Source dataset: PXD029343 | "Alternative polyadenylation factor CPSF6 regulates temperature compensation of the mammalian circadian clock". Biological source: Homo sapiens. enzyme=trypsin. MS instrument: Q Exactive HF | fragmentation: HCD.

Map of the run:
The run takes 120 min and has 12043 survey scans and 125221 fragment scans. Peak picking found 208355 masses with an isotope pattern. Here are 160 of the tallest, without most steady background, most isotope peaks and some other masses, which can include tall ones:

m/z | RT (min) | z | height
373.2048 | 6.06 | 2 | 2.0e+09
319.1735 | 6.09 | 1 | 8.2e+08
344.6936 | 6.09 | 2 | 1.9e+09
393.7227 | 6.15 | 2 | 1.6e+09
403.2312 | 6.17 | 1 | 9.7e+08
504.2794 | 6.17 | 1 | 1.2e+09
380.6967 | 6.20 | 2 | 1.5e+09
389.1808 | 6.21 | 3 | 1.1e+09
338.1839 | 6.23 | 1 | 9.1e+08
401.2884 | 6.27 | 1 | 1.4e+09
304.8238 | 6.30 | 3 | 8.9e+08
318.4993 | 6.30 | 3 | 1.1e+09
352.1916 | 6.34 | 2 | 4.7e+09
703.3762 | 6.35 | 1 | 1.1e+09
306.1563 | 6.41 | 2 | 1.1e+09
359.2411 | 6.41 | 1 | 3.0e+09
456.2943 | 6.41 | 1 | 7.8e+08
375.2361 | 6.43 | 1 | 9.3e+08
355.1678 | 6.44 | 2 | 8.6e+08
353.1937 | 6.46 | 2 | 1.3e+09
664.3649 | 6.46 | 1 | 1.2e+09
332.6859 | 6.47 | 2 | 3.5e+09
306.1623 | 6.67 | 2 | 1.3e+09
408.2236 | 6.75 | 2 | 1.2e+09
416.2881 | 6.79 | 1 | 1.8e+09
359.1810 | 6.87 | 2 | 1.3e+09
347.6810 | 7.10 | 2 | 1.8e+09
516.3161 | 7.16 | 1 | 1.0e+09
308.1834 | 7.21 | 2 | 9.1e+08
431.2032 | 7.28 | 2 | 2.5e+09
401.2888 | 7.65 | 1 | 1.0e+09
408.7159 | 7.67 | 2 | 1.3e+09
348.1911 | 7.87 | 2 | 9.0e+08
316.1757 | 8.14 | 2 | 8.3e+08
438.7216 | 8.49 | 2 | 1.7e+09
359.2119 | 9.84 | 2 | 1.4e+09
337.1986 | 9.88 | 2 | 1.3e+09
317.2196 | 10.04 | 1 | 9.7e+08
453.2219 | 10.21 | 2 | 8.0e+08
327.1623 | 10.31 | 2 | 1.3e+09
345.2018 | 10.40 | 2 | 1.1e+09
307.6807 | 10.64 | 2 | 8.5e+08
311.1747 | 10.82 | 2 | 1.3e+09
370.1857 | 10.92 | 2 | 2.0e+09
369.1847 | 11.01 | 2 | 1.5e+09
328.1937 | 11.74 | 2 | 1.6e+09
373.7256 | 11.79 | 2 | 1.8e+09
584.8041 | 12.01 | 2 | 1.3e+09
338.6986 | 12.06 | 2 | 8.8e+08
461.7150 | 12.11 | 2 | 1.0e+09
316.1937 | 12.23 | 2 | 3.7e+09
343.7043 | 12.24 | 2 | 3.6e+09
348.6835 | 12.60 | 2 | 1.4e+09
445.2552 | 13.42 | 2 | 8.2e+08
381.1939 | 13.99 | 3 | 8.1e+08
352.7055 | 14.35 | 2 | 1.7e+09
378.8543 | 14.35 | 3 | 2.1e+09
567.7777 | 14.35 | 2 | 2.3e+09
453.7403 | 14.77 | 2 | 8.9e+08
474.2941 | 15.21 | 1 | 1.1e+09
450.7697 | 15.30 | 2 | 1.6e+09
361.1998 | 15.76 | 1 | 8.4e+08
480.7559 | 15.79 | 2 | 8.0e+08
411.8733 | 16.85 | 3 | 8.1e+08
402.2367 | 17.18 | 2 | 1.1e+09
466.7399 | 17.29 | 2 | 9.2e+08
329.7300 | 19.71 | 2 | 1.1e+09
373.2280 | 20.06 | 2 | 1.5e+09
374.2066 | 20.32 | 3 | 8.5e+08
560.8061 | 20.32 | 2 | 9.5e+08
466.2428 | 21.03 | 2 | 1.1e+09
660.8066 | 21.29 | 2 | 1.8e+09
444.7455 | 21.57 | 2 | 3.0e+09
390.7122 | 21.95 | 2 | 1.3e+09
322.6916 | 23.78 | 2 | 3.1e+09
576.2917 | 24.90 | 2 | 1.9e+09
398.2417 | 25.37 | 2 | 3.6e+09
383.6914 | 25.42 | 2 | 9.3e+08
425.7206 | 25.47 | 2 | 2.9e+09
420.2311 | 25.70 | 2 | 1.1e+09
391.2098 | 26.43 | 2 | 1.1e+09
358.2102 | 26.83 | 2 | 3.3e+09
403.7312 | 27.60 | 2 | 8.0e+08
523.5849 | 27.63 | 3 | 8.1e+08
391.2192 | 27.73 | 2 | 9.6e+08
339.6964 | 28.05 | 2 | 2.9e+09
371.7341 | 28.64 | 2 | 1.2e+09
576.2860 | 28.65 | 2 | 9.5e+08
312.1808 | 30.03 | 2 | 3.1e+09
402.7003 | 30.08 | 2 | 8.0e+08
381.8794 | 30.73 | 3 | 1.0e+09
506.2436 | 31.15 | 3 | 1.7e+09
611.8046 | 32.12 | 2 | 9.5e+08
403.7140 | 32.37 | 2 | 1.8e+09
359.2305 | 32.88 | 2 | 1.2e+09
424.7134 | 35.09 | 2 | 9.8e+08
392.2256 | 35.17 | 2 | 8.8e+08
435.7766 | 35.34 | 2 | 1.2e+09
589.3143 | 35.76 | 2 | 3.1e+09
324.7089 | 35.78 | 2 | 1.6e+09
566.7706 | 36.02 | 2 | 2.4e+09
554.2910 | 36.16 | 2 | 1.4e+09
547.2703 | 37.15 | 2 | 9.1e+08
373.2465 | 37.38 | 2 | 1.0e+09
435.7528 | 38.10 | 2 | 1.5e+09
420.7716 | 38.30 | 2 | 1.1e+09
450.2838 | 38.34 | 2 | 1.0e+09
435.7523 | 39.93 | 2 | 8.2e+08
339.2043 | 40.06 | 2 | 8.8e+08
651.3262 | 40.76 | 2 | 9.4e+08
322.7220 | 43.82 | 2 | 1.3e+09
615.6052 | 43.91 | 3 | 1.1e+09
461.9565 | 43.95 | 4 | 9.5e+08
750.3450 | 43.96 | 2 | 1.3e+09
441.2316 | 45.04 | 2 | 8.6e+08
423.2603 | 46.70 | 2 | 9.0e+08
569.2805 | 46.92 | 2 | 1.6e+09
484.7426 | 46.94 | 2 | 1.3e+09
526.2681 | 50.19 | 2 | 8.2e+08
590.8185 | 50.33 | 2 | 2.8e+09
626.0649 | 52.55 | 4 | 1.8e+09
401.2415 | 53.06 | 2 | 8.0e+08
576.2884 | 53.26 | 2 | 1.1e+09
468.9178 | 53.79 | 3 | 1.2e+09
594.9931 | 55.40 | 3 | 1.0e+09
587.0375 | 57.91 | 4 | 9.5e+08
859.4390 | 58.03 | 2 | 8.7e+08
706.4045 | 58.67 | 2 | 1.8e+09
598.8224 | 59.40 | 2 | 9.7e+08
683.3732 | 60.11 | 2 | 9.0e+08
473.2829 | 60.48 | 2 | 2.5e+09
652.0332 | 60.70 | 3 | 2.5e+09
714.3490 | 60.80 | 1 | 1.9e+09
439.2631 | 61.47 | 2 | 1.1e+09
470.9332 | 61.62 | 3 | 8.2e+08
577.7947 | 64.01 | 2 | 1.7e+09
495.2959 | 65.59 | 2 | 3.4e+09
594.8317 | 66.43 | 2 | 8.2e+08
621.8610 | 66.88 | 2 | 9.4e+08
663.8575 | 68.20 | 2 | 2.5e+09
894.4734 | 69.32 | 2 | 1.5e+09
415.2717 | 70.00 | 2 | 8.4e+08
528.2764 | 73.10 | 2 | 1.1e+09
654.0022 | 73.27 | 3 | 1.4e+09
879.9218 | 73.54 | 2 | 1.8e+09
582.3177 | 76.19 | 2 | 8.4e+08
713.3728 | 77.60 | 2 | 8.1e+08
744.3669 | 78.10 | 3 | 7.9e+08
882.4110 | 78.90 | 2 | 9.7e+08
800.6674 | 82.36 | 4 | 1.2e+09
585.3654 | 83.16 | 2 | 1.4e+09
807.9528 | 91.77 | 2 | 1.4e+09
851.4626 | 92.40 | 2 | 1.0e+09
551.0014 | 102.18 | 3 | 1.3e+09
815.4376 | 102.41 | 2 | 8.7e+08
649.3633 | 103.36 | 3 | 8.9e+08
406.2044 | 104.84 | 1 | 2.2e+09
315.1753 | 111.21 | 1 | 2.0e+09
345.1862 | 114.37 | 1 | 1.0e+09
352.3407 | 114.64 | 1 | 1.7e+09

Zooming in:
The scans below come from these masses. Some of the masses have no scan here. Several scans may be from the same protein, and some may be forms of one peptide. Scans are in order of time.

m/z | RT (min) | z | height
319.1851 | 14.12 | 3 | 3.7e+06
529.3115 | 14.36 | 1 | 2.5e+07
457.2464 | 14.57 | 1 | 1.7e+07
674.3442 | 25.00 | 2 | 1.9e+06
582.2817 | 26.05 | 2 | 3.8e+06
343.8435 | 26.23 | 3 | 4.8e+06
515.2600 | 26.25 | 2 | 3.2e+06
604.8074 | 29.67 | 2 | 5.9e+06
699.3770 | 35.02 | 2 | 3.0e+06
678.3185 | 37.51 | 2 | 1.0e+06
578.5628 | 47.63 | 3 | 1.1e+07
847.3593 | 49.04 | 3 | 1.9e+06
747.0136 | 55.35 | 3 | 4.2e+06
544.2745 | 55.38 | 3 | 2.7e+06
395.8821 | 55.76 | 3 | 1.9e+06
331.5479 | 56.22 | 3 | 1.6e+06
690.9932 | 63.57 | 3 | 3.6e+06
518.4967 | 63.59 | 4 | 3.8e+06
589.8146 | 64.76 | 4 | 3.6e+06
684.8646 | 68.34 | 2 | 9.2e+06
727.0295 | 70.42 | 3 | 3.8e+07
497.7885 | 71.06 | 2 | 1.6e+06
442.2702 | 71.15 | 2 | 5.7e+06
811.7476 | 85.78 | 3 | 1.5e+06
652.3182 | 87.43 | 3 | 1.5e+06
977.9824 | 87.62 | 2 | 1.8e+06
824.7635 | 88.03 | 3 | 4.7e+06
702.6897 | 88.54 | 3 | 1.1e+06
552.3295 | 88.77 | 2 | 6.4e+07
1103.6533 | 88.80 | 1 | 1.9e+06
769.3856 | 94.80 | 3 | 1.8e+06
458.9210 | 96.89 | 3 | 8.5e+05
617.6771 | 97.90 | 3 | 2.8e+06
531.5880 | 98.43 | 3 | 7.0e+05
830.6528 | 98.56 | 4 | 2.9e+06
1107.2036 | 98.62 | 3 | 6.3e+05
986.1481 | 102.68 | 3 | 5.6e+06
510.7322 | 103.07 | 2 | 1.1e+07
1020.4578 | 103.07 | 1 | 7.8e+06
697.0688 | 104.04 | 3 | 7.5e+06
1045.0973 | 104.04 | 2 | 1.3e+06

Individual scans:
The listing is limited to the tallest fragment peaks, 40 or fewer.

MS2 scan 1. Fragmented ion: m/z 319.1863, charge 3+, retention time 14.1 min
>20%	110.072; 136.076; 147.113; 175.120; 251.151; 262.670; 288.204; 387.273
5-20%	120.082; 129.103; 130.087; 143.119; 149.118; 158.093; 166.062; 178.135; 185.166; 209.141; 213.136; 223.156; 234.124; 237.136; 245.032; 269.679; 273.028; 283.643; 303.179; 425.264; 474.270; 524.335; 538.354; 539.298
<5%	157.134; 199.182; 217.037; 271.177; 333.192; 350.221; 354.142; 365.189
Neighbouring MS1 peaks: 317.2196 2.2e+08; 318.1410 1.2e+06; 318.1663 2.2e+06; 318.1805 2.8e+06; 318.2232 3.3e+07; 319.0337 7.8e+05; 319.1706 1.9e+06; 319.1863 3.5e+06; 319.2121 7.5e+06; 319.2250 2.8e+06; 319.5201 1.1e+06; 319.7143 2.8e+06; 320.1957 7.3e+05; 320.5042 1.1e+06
Likeliest peptide: ILAM(ox)NHLK (90%)
Marked peaks:
110.07  imm H
129.10  y(1)-H2O
130.09  y(1)-NH3
147.11  y(1)
199.18  a(2)
333.19  y(6)-CH4SO^2
365.19  y(6)^2

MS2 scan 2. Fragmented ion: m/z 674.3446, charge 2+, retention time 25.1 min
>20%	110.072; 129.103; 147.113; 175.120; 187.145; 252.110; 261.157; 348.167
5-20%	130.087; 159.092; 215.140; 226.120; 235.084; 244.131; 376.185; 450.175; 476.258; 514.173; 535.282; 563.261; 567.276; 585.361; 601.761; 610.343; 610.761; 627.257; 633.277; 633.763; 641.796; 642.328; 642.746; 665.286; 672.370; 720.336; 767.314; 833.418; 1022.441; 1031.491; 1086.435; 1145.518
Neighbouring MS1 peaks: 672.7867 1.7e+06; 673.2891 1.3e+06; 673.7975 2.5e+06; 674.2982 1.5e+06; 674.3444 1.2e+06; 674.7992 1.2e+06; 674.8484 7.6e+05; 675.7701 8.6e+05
Likeliest peptide: TIM(ox)HLM(ox)INNTK (60%)
Marked peaks:
110.07  imm H
129.10  y(1)-H2O
130.09  y(1)-NH3
147.11  y(1)
187.15  a(2)
215.14  b(2)
567.28  y(9)^2
672.37  y(6)-CH4SO

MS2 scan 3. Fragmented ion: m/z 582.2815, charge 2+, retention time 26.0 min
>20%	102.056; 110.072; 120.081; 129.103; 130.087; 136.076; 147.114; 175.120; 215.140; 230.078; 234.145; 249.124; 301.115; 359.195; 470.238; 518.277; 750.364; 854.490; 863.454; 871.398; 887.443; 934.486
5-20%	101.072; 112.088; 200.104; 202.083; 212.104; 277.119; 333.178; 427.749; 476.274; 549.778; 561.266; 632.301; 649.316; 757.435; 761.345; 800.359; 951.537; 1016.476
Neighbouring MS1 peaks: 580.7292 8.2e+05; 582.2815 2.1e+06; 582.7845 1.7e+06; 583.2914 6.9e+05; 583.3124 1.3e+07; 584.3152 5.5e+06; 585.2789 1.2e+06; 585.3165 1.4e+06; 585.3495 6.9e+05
Likeliest peptide: FEGNFVHGEK (99%)
Marked peaks:
102.06  imm E
110.07  imm H
120.08  imm F
129.10  y(1)-H2O
130.09  y(1)-NH3
147.11  y(1)
249.12  a(2)
277.12  b(2)
301.12  internal-EGN
333.18  y(3)
470.24  y(4)
887.44  y(8)
1016.48  y(9)

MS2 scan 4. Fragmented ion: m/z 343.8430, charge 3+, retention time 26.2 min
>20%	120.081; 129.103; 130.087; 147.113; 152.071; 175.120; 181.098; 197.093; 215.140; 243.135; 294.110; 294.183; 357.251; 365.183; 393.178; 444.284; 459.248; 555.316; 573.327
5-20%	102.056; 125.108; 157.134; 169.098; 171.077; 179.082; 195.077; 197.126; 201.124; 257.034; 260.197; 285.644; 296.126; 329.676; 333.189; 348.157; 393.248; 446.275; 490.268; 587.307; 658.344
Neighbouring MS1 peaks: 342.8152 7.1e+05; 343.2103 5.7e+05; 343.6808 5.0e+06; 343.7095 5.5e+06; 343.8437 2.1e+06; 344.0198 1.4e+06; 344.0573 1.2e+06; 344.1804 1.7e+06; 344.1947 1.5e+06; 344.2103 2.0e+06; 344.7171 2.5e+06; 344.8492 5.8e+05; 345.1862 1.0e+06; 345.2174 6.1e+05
Likeliest peptide: EELAQFHR (95%)
Marked peaks:
102.06  a(1)
120.08  imm F
175.12  y(1)
285.64  y(4)-NH3^2
329.68  y(5)^2
459.25  y(3)
587.31  y(4)
658.34  y(5)

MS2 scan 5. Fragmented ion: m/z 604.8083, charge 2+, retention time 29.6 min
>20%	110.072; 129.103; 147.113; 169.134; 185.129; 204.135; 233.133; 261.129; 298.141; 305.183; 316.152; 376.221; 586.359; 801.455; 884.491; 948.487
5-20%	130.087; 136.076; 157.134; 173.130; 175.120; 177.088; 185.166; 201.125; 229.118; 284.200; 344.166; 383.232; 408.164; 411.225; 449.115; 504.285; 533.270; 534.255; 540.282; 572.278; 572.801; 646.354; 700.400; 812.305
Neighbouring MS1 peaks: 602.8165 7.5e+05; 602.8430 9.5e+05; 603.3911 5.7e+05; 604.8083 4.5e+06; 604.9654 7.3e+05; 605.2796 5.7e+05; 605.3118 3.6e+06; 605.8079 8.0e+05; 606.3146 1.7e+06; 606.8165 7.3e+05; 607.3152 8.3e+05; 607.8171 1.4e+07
Likeliest peptide: M(ox)IM(ox)TNPIATGK (99%)
Marked peaks:
129.10  y(1)-H2O
130.09  y(1)-NH3
147.11  y(1)
157.13  internal-IA-CO
185.13  internal-IA
204.14  y(2)
233.13  a(2)
261.13  b(2)
305.18  y(3)
344.17  b(3)-CH4SO
376.22  y(4)
383.23  internal-PIAT
408.16  b(3)
586.36  y(6)
700.40  y(7)
801.46  y(8)
884.49  y(9)-CH4SO
948.49  y(9)

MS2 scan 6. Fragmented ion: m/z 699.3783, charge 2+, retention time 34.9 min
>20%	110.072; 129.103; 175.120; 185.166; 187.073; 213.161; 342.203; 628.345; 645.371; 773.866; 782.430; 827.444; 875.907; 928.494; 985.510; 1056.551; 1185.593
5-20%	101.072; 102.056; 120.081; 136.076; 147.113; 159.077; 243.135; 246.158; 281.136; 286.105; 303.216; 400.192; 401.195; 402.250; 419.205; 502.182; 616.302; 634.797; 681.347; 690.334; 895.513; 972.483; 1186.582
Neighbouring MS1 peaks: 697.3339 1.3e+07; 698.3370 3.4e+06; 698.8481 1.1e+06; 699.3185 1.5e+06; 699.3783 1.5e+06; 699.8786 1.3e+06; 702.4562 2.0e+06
Likeliest peptide: VLEAGTQAPEGVAR (99%)
Marked peaks:
101.07  imm Q
102.06  imm E
159.08  internal-GT
175.12  y(1)
185.17  a(2)
187.07  internal-EG
213.16  b(2)
243.14  internal-LE
246.16  y(2)
342.20  b(3)
402.25  y(4)
628.35  y(6)
827.44  y(8)
928.49  y(9)
985.51  y(10)
1056.55  y(11)
1185.59  y(12)

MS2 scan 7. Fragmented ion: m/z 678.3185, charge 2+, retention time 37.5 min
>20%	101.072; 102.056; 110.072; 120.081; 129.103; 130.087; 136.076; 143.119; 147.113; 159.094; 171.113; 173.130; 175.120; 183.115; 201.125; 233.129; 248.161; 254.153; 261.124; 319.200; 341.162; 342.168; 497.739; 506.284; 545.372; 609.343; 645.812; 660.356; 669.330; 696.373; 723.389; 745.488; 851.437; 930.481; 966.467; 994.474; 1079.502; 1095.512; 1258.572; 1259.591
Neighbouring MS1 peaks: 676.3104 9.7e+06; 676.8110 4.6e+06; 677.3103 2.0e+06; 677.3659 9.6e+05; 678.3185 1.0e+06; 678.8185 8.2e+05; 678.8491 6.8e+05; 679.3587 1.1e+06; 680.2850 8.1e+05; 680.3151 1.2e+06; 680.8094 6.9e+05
Likeliest peptide: PYEDQNYSALR (99%)
Marked peaks:
101.07  imm Q
102.06  imm E
136.08  imm Y
175.12  y(1)
233.13  a(2)
261.12  b(2)
609.34  y(5)
723.39  y(6)
851.44  y(7)
966.47  y(8)
1095.51  y(9)
1258.57  y(10)

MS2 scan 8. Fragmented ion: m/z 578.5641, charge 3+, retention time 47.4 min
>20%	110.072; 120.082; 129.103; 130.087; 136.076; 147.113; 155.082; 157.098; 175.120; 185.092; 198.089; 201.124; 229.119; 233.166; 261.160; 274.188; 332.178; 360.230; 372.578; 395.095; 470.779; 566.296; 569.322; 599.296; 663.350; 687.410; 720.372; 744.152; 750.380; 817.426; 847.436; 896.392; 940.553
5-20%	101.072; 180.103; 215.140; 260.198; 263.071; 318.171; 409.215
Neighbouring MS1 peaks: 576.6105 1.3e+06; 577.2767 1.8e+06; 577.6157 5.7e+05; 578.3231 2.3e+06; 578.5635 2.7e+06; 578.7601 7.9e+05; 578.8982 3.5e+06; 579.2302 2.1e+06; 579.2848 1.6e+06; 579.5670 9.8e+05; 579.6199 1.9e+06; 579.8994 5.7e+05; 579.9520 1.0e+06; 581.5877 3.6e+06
Likeliest peptide: no confident match

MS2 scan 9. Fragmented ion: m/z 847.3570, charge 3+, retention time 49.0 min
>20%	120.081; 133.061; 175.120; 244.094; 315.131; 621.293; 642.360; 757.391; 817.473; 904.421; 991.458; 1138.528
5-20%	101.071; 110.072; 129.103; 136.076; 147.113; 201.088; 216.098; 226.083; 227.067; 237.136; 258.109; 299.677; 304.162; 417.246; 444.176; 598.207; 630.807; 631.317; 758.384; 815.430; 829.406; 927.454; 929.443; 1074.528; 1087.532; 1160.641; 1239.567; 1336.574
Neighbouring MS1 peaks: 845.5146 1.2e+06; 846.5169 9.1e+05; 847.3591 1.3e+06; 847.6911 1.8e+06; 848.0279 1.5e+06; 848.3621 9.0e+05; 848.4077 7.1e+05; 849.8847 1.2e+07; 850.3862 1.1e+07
Likeliest peptide: DQAENEDGAQENTFSM(ox)DPQLER (99%)
Marked peaks:
101.07  imm Q
120.08  imm F
175.12  y(1)
201.09  internal-AE
216.10  a(2)
226.08  b(2)-H2O
227.07  b(2)-NH3
244.09  b(2)
258.11  internal-QE
304.16  y(2)
315.13  b(3)
417.25  y(3)
444.18  b(4)
642.36  y(5)
757.39  y(6)
904.42  y(7)
927.45  y(8)-CH4SO
991.46  y(8)
1074.53  y(9)-CH4SO
1138.53  y(9)
1239.57  y(10)
1336.57  y(11)-NH3

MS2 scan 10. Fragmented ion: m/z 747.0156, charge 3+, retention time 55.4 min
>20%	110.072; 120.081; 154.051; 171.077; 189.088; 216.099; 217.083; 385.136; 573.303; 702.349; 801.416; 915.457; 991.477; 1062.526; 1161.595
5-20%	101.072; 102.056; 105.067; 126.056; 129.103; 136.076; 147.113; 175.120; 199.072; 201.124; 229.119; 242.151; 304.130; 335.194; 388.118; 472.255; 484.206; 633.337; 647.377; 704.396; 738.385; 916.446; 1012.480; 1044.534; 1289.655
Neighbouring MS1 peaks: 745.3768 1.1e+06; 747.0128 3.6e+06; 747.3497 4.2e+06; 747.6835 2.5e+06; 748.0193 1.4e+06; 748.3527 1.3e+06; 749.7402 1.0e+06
Likeliest peptide: SESQEEM(ox)LQVFNVETHTSK (99%)
Marked peaks:
101.07  imm Q
102.06  imm E
110.07  imm H
120.08  imm F
129.10  y(1)-H2O
147.11  y(1)
189.09  a(2)
199.07  b(2)-H2O
201.12  internal-VE-CO
216.10  internal-SQ
217.08  b(2)
229.12  internal-VE
242.15  internal-LQ
335.19  y(3)
472.26  y(4)
573.30  y(5)
702.35  y(6)
801.42  y(7)
915.46  y(8)
1062.53  y(9)
1161.60  y(10)
1289.66  y(11)

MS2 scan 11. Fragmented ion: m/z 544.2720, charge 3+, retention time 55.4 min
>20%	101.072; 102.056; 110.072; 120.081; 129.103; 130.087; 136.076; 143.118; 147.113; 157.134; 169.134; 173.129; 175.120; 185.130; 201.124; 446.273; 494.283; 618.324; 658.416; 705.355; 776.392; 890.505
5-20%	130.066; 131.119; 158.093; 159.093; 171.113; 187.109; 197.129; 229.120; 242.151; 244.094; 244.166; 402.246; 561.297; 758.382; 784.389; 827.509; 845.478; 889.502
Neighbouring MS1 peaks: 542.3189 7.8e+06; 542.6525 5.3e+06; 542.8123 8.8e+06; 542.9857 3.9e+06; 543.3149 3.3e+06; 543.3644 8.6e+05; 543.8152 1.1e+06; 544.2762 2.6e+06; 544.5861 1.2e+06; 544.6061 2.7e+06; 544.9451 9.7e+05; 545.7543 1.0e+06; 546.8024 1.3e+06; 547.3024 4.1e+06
Likeliest peptide: ALQDLENAASGDATVR (99%)
Marked peaks:
101.07  imm Q
102.06  imm E
157.13  a(2)
158.09  y(1)-NH3
175.12  y(1)
185.13  b(2)
244.09  internal-GDA
446.27  y(4)
561.30  y(5)
618.32  y(6)
705.36  y(7)
758.38  y(8)-H2O
776.39  y(8)
784.39  b(7)

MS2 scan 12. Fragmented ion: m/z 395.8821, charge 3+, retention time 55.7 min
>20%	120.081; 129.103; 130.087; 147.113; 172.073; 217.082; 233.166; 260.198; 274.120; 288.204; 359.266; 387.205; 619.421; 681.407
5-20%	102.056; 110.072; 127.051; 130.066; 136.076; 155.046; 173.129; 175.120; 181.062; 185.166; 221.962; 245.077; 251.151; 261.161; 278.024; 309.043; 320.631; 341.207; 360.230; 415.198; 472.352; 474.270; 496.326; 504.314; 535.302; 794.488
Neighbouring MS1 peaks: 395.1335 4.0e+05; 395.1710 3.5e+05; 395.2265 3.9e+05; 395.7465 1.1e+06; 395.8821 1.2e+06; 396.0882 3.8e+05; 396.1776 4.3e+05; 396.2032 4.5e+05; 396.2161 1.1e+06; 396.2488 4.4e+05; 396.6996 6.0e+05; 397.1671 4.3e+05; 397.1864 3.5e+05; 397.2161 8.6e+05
Likeliest peptide: DEFLGQVHLK (98%)
Marked peaks:
102.06  imm E
110.07  imm H
120.08  imm F
129.10  y(1)-H2O
130.09  y(1)-NH3
147.11  y(1)
217.08  a(2)
233.17  internal-FL-CO
245.08  b(2)
251.15  internal-HL
260.20  y(2)
261.16  internal-FL
341.21  y(6)^2
496.33  y(4)
681.41  y(6)
794.49  y(7)

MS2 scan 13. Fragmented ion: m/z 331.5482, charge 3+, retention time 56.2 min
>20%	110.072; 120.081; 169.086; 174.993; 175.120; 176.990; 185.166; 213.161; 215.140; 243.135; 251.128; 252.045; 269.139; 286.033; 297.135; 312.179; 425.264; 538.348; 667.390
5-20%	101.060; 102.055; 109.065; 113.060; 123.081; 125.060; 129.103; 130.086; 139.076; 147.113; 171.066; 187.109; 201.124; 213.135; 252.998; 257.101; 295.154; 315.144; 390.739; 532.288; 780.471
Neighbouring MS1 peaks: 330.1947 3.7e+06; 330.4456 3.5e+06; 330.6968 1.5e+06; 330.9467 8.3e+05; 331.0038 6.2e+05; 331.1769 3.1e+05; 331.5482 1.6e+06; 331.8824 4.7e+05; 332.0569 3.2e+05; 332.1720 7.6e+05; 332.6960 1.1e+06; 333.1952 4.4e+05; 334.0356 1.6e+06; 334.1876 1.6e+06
Likeliest peptide: LVLEIIHR (99%)
Marked peaks:
102.06  imm E
110.07  imm H
175.12  y(1)
185.17  a(2)
213.14  y(3)^2
213.16  b(2)
215.14  internal-LE-CO
243.14  internal-LE
295.15  y(2)-NH3
312.18  y(2)
390.74  y(6)^2
425.26  y(3)
538.35  y(4)
667.39  y(5)
780.47  y(6)

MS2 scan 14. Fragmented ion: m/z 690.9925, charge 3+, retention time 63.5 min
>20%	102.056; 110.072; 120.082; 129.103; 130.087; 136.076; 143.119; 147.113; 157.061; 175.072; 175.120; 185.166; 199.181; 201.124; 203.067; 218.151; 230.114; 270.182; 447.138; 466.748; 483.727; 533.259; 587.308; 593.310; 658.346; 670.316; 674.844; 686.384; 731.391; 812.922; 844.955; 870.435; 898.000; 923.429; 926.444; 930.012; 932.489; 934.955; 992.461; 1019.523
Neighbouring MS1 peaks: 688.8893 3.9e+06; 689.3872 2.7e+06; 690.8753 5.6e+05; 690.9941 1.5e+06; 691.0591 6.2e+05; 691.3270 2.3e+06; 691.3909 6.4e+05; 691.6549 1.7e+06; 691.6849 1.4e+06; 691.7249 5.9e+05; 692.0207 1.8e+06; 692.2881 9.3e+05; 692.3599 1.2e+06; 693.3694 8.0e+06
Against scan 4, this peptide measures about 1041.45 Da heavier. Recurring here: that scan's y(1), y(4) and y(5).
Likeliest peptide: SDEDYLYREELAQFHR (99%)
Marked peaks:
102.06  imm E
110.07  imm H
120.08  imm F
136.08  imm Y
175.07  a(2)
175.12  y(1)
203.07  b(2)
447.14  b(4)
587.31  y(4)
593.31  y(9)^2
658.35  y(5)
674.84  y(10)^2
731.39  y(11)^2
812.92  y(12)^2
870.44  y(13)^2
926.44  y(14)-NH3^2
934.96  y(14)^2
992.46  y(15)^2

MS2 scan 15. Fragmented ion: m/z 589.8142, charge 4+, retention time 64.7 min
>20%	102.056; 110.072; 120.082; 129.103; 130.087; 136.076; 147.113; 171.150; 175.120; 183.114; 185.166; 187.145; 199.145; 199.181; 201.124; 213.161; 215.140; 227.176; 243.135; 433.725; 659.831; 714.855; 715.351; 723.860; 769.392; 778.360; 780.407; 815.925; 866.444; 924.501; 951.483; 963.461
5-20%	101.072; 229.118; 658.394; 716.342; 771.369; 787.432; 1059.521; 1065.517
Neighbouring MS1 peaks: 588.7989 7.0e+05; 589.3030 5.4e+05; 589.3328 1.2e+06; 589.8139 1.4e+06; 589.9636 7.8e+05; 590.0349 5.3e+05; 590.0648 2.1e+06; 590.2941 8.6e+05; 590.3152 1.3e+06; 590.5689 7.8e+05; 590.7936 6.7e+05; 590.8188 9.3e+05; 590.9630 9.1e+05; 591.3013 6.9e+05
Likeliest peptide: LLEVN(deam)GVALQGAEHHEAVEALR (85%)
Marked peaks:
101.07  imm Q
102.06  imm E
110.07  imm H
175.12  y(1)
199.18  a(2)
227.18  b(2)
658.39  y(6)
659.83  y(12)^2
714.86  y(13)-H2O^2
715.35  y(13)-NH3^2
723.86  y(13)^2
780.41  y(14)^2
787.43  y(7)
815.93  y(15)^2
924.50  y(8)
951.48  y(18)^2

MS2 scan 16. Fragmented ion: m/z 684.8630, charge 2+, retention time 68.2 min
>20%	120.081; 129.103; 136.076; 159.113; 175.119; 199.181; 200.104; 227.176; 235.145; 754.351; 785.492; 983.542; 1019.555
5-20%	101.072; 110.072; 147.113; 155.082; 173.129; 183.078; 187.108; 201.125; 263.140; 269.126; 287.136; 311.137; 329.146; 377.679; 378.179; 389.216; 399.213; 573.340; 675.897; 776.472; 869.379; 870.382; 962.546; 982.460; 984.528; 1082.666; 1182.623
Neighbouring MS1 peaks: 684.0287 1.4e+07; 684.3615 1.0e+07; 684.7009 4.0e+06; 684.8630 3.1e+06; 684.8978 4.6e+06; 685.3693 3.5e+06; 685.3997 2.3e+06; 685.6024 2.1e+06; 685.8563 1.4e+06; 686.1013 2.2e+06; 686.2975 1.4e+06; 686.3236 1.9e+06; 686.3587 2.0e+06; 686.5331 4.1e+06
Likeliest peptide: SVYGGEFIQQLK (90%)
Marked peaks:
101.07  imm Q
120.08  imm F
129.10  y(1)-H2O
136.08  imm Y
147.11  y(1)
159.11  a(2)
187.11  b(2)
776.47  y(6)
962.55  y(8)
1019.56  y(9)
1182.62  y(10)
Probably mixed in: QASPSIVIALAGNK, charge 2, m/z 684.90; its peaks: b(2) 200.10, b(3) 287.14, y(4) 389.22, y(6) 573.34, y(8) 785.49, y(11) 1082.67

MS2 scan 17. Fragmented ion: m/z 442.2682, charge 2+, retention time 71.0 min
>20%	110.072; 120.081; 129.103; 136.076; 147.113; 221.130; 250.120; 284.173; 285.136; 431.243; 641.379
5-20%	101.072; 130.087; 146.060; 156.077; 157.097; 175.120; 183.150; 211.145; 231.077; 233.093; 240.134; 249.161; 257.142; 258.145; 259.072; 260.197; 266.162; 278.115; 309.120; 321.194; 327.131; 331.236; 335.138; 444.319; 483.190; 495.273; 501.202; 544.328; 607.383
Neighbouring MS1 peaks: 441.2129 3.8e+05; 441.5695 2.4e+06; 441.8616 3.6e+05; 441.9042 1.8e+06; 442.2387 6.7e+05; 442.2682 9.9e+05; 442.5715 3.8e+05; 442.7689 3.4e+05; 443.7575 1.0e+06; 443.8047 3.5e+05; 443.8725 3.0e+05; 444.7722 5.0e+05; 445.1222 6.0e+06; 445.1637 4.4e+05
Likeliest peptide: (pyro)-QSQLLALK (90%)
Marked peaks:
101.07  imm Q
129.10  y(1)-H2O
130.09  y(1)-NH3
147.11  y(1)
260.20  y(2)
309.12  b(3)-H2O
327.13  b(3)
331.24  y(3)
444.32  y(4)
Probably mixed in: NYGVTFPIFHK, charge 3, m/z 441.57; its peaks: b(2) 278.12, y(2) 284.17, b(3) 335.14, y(3) 431.24, y(4) 544.33, y(5) 641.38

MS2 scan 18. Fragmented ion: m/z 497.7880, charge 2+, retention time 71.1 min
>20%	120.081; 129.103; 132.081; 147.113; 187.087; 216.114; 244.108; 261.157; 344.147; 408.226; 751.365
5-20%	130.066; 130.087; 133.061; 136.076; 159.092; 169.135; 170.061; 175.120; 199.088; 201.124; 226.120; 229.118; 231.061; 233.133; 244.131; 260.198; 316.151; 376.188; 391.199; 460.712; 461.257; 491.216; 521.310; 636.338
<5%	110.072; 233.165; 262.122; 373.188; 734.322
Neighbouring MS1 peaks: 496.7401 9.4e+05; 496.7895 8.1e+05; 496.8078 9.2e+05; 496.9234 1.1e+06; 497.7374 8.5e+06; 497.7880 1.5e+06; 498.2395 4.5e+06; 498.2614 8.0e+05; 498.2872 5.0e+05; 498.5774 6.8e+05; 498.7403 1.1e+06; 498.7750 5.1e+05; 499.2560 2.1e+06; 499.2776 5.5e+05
Likeliest peptide: M(ox)LEVFVLK (90%)
Marked peaks:
120.08  imm F
129.10  y(1)-H2O
130.09  y(1)-NH3
147.11  y(1)
233.13  a(2)
260.20  y(2)

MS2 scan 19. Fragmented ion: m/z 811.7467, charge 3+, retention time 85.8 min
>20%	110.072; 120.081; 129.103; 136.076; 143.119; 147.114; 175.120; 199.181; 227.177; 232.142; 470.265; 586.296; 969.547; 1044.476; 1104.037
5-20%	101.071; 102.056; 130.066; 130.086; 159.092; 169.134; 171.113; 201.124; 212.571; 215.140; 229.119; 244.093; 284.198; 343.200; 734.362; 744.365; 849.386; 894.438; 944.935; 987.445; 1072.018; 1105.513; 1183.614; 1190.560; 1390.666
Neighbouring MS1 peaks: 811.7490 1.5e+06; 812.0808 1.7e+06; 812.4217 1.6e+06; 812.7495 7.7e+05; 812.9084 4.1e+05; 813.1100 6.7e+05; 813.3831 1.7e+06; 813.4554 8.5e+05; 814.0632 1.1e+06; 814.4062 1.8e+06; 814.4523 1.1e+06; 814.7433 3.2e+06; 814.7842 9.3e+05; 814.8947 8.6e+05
Likeliest peptide: ILGADLDVVM(ox)SLNNLDEESNKK (90%)
Marked peaks:
102.06  imm E
129.10  y(1)-H2O
130.09  y(1)-NH3
147.11  y(1)
199.18  a(2)
227.18  b(2)
244.09  internal-GAD
284.20  b(3)
470.27  b(5)
734.36  y(6)
849.39  y(7)
1104.04  y(20)^2
1190.56  y(10)
1390.67  y(12)

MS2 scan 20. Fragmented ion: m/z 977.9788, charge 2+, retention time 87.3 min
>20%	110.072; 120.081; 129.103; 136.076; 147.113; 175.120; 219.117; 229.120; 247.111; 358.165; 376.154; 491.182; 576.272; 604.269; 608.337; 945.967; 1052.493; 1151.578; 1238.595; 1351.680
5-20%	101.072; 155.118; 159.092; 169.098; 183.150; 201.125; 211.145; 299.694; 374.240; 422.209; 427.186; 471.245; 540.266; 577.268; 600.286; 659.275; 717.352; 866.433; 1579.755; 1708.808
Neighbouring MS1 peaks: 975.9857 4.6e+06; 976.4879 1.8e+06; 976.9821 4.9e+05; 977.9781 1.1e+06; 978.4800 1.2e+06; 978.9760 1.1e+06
Likeliest peptide: M(ox)VEDLISVGEEESFNLK (99%)
Marked peaks:
120.08  imm F
129.10  y(1)-H2O
147.11  y(1)
201.13  internal-IS
219.12  a(2)
229.12  internal-VE
247.11  b(2)
358.17  internal-EDL
374.24  y(3)
376.15  b(3)
427.19  b(4)-CH4SO
471.25  internal-EDLI
491.18  b(4)
540.27  b(5)-CH4SO
576.27  a(5)
604.27  b(5)
608.34  y(5)
717.35  b(6)
866.43  y(7)
945.97  p-CH4SO^2
1052.49  y(9)
1151.58  y(10)
1238.60  y(11)
1351.68  y(12)

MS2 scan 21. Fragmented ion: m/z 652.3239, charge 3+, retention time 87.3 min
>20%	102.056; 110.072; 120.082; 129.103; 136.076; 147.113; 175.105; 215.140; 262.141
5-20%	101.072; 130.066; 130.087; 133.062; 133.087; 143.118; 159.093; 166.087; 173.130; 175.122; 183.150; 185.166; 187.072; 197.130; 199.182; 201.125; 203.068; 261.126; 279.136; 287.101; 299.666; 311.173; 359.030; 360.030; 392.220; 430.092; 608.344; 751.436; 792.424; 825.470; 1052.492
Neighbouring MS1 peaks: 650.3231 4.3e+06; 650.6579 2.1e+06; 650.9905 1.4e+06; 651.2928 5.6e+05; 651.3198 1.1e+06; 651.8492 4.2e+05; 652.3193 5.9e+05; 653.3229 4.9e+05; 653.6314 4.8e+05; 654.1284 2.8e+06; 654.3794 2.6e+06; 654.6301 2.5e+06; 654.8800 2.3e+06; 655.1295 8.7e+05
The same neutral mass as scan 20, in a different charge state and at about the same time. Recurring here: that scan's y(1), y(5) and y(9).
Likeliest peptide: M(ox)VEDLISVGEEESFNLK (60%)
Marked peaks:
102.06  imm E
120.08  imm F
129.10  y(1)-H2O
130.09  y(1)-NH3
147.11  y(1)
608.34  y(5)
1052.49  y(9)

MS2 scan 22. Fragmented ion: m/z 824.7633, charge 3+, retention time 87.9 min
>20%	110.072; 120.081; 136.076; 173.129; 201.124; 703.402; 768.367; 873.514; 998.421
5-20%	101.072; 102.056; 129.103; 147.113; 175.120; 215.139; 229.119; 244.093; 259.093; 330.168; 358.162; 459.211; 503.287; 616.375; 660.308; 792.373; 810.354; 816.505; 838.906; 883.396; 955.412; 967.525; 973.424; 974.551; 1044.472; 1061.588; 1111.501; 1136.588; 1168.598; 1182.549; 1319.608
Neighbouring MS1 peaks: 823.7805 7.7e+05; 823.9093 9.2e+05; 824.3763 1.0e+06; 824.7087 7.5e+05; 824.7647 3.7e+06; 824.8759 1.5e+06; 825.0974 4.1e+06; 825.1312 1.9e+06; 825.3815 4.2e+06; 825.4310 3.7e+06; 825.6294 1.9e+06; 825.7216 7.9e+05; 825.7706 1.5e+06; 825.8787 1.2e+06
Likeliest peptide: TVEEVLGHFGVNESTGLSLEQVK (99%)
Marked peaks:
101.07  imm Q
102.06  imm E
110.07  imm H
120.08  imm F
129.10  y(1)-H2O
147.11  y(1)
173.13  a(2)
201.12  b(2)
229.12  internal-VE
244.09  internal-NE
259.09  internal-EE
330.17  b(3)
358.16  internal-VEE
459.21  b(4)
503.29  y(4)
616.38  y(5)
703.40  y(6)
873.51  y(8)
974.55  y(9)
1061.59  y(10)
1136.59  y(21)^2
1168.60  b(11)

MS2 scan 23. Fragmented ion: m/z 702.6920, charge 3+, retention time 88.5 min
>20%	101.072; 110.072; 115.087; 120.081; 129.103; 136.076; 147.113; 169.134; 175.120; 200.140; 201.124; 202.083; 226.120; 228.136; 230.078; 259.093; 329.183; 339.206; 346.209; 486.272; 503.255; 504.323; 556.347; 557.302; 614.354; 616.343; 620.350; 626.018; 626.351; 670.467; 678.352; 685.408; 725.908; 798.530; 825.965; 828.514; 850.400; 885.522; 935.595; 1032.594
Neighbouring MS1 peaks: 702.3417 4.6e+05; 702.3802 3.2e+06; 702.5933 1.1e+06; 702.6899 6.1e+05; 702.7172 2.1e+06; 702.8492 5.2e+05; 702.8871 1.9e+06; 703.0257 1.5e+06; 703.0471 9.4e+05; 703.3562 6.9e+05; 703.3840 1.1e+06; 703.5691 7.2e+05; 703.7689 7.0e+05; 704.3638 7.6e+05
Likeliest peptide: M(ox)IELLADNINLGDPSSM(ox)LK (90%)
Marked peaks:
129.10  y(1)-H2O
147.11  y(1)
503.26  b(4)
614.35  y(6)-CH4SO
616.34  b(5)
678.35  y(6)
850.40  y(8)

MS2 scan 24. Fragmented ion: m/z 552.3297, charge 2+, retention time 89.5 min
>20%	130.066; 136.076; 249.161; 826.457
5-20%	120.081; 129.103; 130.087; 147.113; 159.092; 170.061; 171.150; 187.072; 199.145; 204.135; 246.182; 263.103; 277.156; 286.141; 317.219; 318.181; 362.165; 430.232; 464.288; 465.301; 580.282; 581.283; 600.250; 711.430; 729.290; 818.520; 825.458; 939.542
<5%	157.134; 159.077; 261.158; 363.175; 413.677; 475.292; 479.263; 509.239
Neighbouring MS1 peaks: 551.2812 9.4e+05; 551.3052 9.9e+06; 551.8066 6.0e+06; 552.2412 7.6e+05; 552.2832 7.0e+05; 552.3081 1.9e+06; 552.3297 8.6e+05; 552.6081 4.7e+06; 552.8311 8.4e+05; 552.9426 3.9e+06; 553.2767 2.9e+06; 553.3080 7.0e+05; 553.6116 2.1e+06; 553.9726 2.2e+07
Likeliest peptide: DAVLLLFANK (90%)
Marked peaks:
120.08  imm F
129.10  y(1)-H2O
130.09  y(1)-NH3
147.11  y(1)
159.08  a(2)
187.07  b(2)
261.16  y(2)
286.14  b(3)
479.26  y(4)
818.52  y(7)
939.54  b(9)-H2O

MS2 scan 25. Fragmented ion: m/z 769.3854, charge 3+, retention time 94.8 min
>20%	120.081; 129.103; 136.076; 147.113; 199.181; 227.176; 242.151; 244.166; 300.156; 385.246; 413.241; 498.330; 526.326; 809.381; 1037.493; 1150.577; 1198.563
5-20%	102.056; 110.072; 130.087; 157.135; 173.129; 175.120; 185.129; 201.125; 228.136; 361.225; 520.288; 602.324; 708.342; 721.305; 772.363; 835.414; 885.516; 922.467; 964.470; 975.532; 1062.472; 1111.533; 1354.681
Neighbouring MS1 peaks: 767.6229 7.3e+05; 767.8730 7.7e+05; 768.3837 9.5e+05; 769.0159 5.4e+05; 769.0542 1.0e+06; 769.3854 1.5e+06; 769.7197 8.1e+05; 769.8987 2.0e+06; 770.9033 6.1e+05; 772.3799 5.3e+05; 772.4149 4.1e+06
Likeliest peptide: ILGADLDVVM(ox)SLNNLDEESNK with an M+1 precursor (60%)
Marked peaks:
102.06  imm E
129.10  y(1)-H2O
130.09  y(1)-NH3
147.11  y(1)
199.18  a(2)
227.18  b(2)
721.31  y(6)
1062.47  y(9)

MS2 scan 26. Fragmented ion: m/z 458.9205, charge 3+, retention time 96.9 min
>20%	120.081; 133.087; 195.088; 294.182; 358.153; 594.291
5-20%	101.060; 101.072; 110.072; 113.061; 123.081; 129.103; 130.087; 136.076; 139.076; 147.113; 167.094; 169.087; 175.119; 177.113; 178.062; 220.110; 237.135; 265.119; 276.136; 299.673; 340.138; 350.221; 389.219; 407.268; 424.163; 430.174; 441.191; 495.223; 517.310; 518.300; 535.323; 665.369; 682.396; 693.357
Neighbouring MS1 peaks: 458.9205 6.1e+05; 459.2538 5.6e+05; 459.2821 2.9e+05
Likeliest peptide: VHLEDVFQLFK (99%)
Marked peaks:
101.07  imm Q
110.07  imm H
120.08  imm F
129.10  y(1)-H2O
130.09  y(1)-NH3
147.11  y(1)
237.14  b(2)
276.14  internal-FQ
294.18  y(2)
350.22  b(3)
389.22  internal-FQL
407.27  y(3)
495.22  internal-HLED
518.30  y(4)-NH3
535.32  y(4)
594.29  b(5)
665.37  y(5)-NH3
682.40  y(5)
693.36  b(6)

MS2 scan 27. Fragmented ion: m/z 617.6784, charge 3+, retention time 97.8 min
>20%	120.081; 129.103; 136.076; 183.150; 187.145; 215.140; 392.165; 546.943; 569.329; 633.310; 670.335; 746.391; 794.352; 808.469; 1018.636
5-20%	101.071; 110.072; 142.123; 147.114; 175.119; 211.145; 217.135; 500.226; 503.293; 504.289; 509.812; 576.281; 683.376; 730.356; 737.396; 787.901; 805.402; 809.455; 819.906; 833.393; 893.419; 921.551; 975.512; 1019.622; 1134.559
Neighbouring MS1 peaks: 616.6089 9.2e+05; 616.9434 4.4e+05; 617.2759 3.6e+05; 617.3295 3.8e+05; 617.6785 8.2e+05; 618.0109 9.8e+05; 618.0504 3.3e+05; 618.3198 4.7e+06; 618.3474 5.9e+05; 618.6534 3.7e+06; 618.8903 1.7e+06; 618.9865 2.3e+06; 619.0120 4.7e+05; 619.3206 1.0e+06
Likeliest peptide: LTVELAQ(deam)DLLANPPDLK (50%) / LTVELAQDLLANPPDLK with an M+1 precursor (10%)
Marked peaks (top candidate):
129.10  y(1)-H2O
147.11  y(1)
187.15  a(2)
215.14  b(2)
569.33  y(5)
683.38  y(6)
737.40  y(7)-NH3

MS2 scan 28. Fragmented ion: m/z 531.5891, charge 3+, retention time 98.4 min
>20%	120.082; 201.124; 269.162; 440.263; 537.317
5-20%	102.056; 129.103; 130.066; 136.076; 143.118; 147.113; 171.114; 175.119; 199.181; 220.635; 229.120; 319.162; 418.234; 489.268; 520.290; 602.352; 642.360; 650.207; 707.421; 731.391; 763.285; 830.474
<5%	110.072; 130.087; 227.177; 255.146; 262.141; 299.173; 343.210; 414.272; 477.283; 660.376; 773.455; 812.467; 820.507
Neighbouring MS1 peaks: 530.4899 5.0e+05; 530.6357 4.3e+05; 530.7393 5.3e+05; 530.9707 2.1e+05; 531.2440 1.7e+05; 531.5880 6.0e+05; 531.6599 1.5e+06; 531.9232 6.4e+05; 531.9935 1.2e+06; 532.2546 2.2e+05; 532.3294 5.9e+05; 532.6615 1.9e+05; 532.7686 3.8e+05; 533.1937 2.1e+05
Likeliest peptide: DIVPGDIVEIAVGDK and an iron(III) ion in place of three protons (+52.911 Da), position not fixed by the fragments (90%)
Marked peaks:
102.06  imm E
129.10  y(1)-H2O
130.09  y(1)-NH3
147.11  y(1)
201.12  a(2)
229.12  b(2)
262.14  y(2)
319.16  y(3)
418.23  y(4)
489.27  y(5)
602.35  y(6)
650.21  b(6)
731.39  y(7)
763.29  b(7)
830.47  y(8)

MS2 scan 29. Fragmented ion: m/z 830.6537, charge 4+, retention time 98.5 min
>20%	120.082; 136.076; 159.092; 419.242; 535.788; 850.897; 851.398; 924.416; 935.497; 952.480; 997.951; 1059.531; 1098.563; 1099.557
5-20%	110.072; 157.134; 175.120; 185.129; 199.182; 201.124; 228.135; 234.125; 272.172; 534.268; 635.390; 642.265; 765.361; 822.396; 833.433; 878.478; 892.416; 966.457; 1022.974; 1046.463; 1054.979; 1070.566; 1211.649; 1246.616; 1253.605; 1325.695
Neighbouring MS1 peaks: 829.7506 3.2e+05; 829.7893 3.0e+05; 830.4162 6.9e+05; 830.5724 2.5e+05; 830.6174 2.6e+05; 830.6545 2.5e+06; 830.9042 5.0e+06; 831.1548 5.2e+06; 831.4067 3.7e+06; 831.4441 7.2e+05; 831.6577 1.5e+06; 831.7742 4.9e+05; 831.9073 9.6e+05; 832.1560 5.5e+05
Likeliest peptide: LITHGLGGEGYLNFM(ox)GNEFGHPEWLDFPR (99%)
Marked peaks:
110.07  imm H
120.08  imm F
136.08  imm Y
159.09  imm W
175.12  y(1)
199.18  a(2)
228.14  internal-LN
272.17  y(2)
419.24  y(3)
534.27  y(4)
635.39  b(6)
765.36  y(12)^2
833.43  y(6)
850.90  y(14)^2
851.40  y(14)^2 13C
878.48  b(9)
892.42  y(15)-CH4SO^2
924.42  y(15)^2
935.50  b(10)
997.95  y(16)^2
1022.97  y(17)-CH4SO^2
1046.46  y(17)-NH3^2
1054.98  y(17)^2
1059.53  y(8)
1070.57  a(11)
1098.56  b(11)
1211.65  b(12)
1253.61  y(10)
1325.70  b(13)

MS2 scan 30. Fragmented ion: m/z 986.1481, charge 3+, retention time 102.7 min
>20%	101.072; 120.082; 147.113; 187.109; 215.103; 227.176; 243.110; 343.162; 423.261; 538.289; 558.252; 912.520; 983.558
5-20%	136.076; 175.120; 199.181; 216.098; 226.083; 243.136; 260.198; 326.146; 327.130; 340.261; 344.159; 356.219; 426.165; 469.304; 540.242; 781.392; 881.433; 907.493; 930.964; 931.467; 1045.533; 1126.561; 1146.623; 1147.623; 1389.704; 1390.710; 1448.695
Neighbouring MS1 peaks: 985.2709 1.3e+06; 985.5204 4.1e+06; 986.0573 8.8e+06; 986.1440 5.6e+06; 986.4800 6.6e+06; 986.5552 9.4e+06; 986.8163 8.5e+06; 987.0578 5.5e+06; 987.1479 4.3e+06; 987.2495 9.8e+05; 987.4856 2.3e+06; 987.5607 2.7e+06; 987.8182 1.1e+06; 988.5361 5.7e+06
Likeliest peptide: DVQNTFYDIVAELGAM(ox)EHAQAVDYIK (99%)
Marked peaks:
101.07  imm Q
120.08  imm F
136.08  imm Y
147.11  y(1)
187.11  a(2)
215.10  b(2)
216.10  internal-NT
243.11  internal-QN
243.14  internal-EL
260.20  y(2)
326.15  internal-QNT-H2O
343.16  b(3)
344.16  internal-QNT
423.26  y(3)
426.17  internal-FYD
538.29  y(4)
540.24  b(5)-H2O
558.25  b(5)
781.39  y(14)^2
881.43  y(16)^2
907.49  y(8)
930.96  y(17)^2
931.47  y(17)^2 13C
1126.56  y(20)^2
1448.70  y(13)

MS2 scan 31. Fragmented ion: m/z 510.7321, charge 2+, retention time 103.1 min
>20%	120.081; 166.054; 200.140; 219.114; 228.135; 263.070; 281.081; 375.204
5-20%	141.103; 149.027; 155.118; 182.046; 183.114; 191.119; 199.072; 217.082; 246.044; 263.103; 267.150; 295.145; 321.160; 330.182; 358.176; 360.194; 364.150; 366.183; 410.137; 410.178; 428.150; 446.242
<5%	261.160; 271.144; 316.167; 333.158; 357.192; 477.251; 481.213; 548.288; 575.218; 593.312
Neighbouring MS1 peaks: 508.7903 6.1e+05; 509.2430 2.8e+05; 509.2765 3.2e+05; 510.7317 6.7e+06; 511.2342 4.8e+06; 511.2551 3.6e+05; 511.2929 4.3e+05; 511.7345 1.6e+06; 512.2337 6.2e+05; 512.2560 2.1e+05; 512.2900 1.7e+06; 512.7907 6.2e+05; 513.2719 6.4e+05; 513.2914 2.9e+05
Likeliest peptide: NLFAFFDM(ox) (99%)
Marked peaks:
120.08  imm F
166.05  y(1)
191.12  internal-FA-CO
200.14  a(2)
217.08  y(2)-CH4SO
219.11  internal-FA
228.14  b(2)
261.16  internal-LF
263.07  y(2)-H2O
263.10  internal-FD
267.15  internal-FF-CO
281.08  y(2)
295.15  internal-FF
357.19  b(3)-H2O
358.18  b(3)-NH3
364.15  y(3)-CH4SO
366.18  internal-FAF
375.20  b(3)
410.14  y(3)-H2O
428.15  y(3)
446.24  b(4)
481.21  internal-AFFD
575.22  y(4)
593.31  b(5)

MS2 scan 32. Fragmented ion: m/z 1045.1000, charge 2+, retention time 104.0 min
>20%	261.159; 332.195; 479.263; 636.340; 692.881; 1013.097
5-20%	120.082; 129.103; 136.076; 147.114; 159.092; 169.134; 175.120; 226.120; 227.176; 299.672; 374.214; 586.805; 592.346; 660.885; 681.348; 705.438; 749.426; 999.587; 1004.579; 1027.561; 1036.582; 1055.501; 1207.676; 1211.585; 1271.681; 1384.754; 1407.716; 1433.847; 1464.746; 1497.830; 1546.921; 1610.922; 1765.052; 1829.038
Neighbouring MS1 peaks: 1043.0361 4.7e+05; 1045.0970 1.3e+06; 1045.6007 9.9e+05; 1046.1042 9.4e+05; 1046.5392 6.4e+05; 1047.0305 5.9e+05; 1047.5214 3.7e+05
Against scan 24, the neutral mass is about 985.54 Da heavier. Recurring here: that scan's y(1), y(2) and y(4). Shifted by that mass: scan 24's b(3) to 1271.68 (b(11) here).
Likeliest peptide: M(ox)LLVDELRDAVLLLFANK (99%)
Marked peaks:
120.08  imm F
129.10  y(1)-H2O
147.11  y(1)
227.18  internal-LL
261.16  y(2)
332.20  y(3)
374.21  b(3)
479.26  y(4)
586.81  b(10)^2
592.35  y(5)
636.34  b(11)^2
692.88  b(12)^2
705.44  y(6)
749.43  b(13)^2
1013.10  p-CH4SO^2
1036.58  p-NH3^2
1207.68  b(11)-CH4SO
1271.68  b(11)
1384.75  b(12)
1433.85  b(13)-CH4SO
1497.83  b(13)
1546.92  b(14)-CH4SO
1610.92  b(14)
1829.04  b(16)

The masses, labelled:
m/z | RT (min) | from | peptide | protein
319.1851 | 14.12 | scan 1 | ILAM(ox)NHLK | HEATR1
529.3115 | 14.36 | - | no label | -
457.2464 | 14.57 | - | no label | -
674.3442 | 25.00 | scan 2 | TIM(ox)HLM(ox)INNTK (uncertain) | DNM2 (or a close relative), if the peptide is right
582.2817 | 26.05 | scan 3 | FEGNFVHGEK | SETD7
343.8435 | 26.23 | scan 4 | EELAQFHR | POR
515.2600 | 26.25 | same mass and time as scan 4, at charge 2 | EELAQFHR | POR
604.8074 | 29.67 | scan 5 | M(ox)IM(ox)TNPIATGK | LMCD1
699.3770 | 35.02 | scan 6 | VLEAGTQAPEGVAR | CDK5RAP3
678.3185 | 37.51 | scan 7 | PYEDQNYSALR | CAPN5
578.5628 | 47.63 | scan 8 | no label | -
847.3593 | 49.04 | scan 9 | DQAENEDGAQENTFSM(ox)DPQLER | DNM2
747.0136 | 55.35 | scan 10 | SESQEEM(ox)LQVFNVETHTSK | HEATR1
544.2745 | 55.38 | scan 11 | ALQDLENAASGDATVR | RPRD1B
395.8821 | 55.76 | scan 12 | DEFLGQVHLK | CAPN5
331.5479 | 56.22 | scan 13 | LVLEIIHR | TRRAP
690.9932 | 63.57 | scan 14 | SDEDYLYREELAQFHR | POR
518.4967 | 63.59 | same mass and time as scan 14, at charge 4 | SDEDYLYREELAQFHR | POR
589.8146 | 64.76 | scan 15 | LLEVN(deam)GVALQGAEHHEAVEALR | SCRIB
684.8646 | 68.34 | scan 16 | SVYGGEFIQQLK | RPRD1B
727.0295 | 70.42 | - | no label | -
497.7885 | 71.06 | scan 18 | M(ox)LEVFVLK | TRRAP
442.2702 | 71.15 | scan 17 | (pyro)-QSQLLALK | CDK5RAP3
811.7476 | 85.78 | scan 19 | ILGADLDVVM(ox)SLNNLDEESNKK | POR
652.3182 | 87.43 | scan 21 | M(ox)VEDLISVGEEESFNLK (uncertain) | HEATR1, if the peptide is right
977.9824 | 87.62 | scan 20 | M(ox)VEDLISVGEEESFNLK | HEATR1
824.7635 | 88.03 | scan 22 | TVEEVLGHFGVNESTGLSLEQVK | ATP2A2
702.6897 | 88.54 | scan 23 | M(ox)IELLADNINLGDPSSM(ox)LK | HEATR1
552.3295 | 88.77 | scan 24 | DAVLLLFANK | ARF4
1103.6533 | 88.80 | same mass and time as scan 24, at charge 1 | DAVLLLFANK | ARF4
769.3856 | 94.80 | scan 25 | ILGADLDVVM(ox)SLNNLDEESNK with an M+1 precursor (uncertain) | POR, if the peptide is right
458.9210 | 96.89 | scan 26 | VHLEDVFQLFK | HEATR1
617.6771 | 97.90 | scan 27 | LTVELAQ(deam)DLLANPPDLK (uncertain) | ZSWIM8, if the peptide is right
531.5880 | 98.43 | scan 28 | DIVPGDIVEIAVGDK with an iron(III) ion in place of three protons (+52.911 Da) (unlocalised) | ATP2A2
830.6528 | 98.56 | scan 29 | LITHGLGGEGYLNFM(ox)GNEFGHPEWLDFPR | GBE1
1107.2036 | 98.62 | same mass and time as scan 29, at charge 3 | LITHGLGGEGYLNFM(ox)GNEFGHPEWLDFPR | GBE1
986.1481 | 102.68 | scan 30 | DVQNTFYDIVAELGAM(ox)EHAQAVDYIK | POR
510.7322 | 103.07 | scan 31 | NLFAFFDM(ox) | GOT2
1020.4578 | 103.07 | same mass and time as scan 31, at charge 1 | NLFAFFDM(ox) | GOT2
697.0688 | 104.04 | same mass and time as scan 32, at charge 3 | M(ox)LLVDELRDAVLLLFANK | ARF4
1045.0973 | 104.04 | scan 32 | M(ox)LLVDELRDAVLLLFANK | ARF4

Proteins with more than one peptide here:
- Scans 1, 10, 20, 23 and 26: 5 peptides of HEAT repeat-containing protein 1 (HEATR1, Q9H583). These scans cover residues 496-503, 664-699, 855-865 and 1490-1508 of its 2144 residues. Scan 21 may belong here too.
- Scans 4, 14, 19 and 30: 4 peptides of NADPH--cytochrome P450 reductase (POR, P16435). These scans cover residues 337-358, 569-584 and 638-663 of its 677 residues. Scan 25 may belong here too.
- Scans 6 and 17: 2 peptides of CDK5 regulatory subunit-associated protein 3 (CDK5RAP3, Q96JB5). These scans cover residues 323-336 and 443-450 of its 506 residues.
- Scans 7 and 12: 2 peptides of Calpain-5 (CAPN5, O15484). These scans cover residues 7-17 and 589-598 of its 640 residues.
- Scans 11 and 16: 2 peptides of Regulation of nuclear pre-mRNA domain-containing protein 1B (RPRD1B, Q9NQG5). These scans cover residues 115-126 and 183-198 of its 326 residues.
- Scans 13 and 18: 2 peptides of Transformation/transcription domain-associated protein (TRRAP, Q9Y4A5). These scans cover residues 92-99 and 448-455 of its 3859 residues.
- Scans 22 and 28: 2 peptides of Sarcoplasmic/endoplasmic reticulum calcium ATPase 2 (ATP2A2, P16615). These scans cover residues 8-30 and 144-158 of its 1042 residues.
- Scans 24 and 32: 2 peptides of ADP-ribosylation factor 4 (ARF4, P18085). These scans cover residues 110-127 of its 180 residues.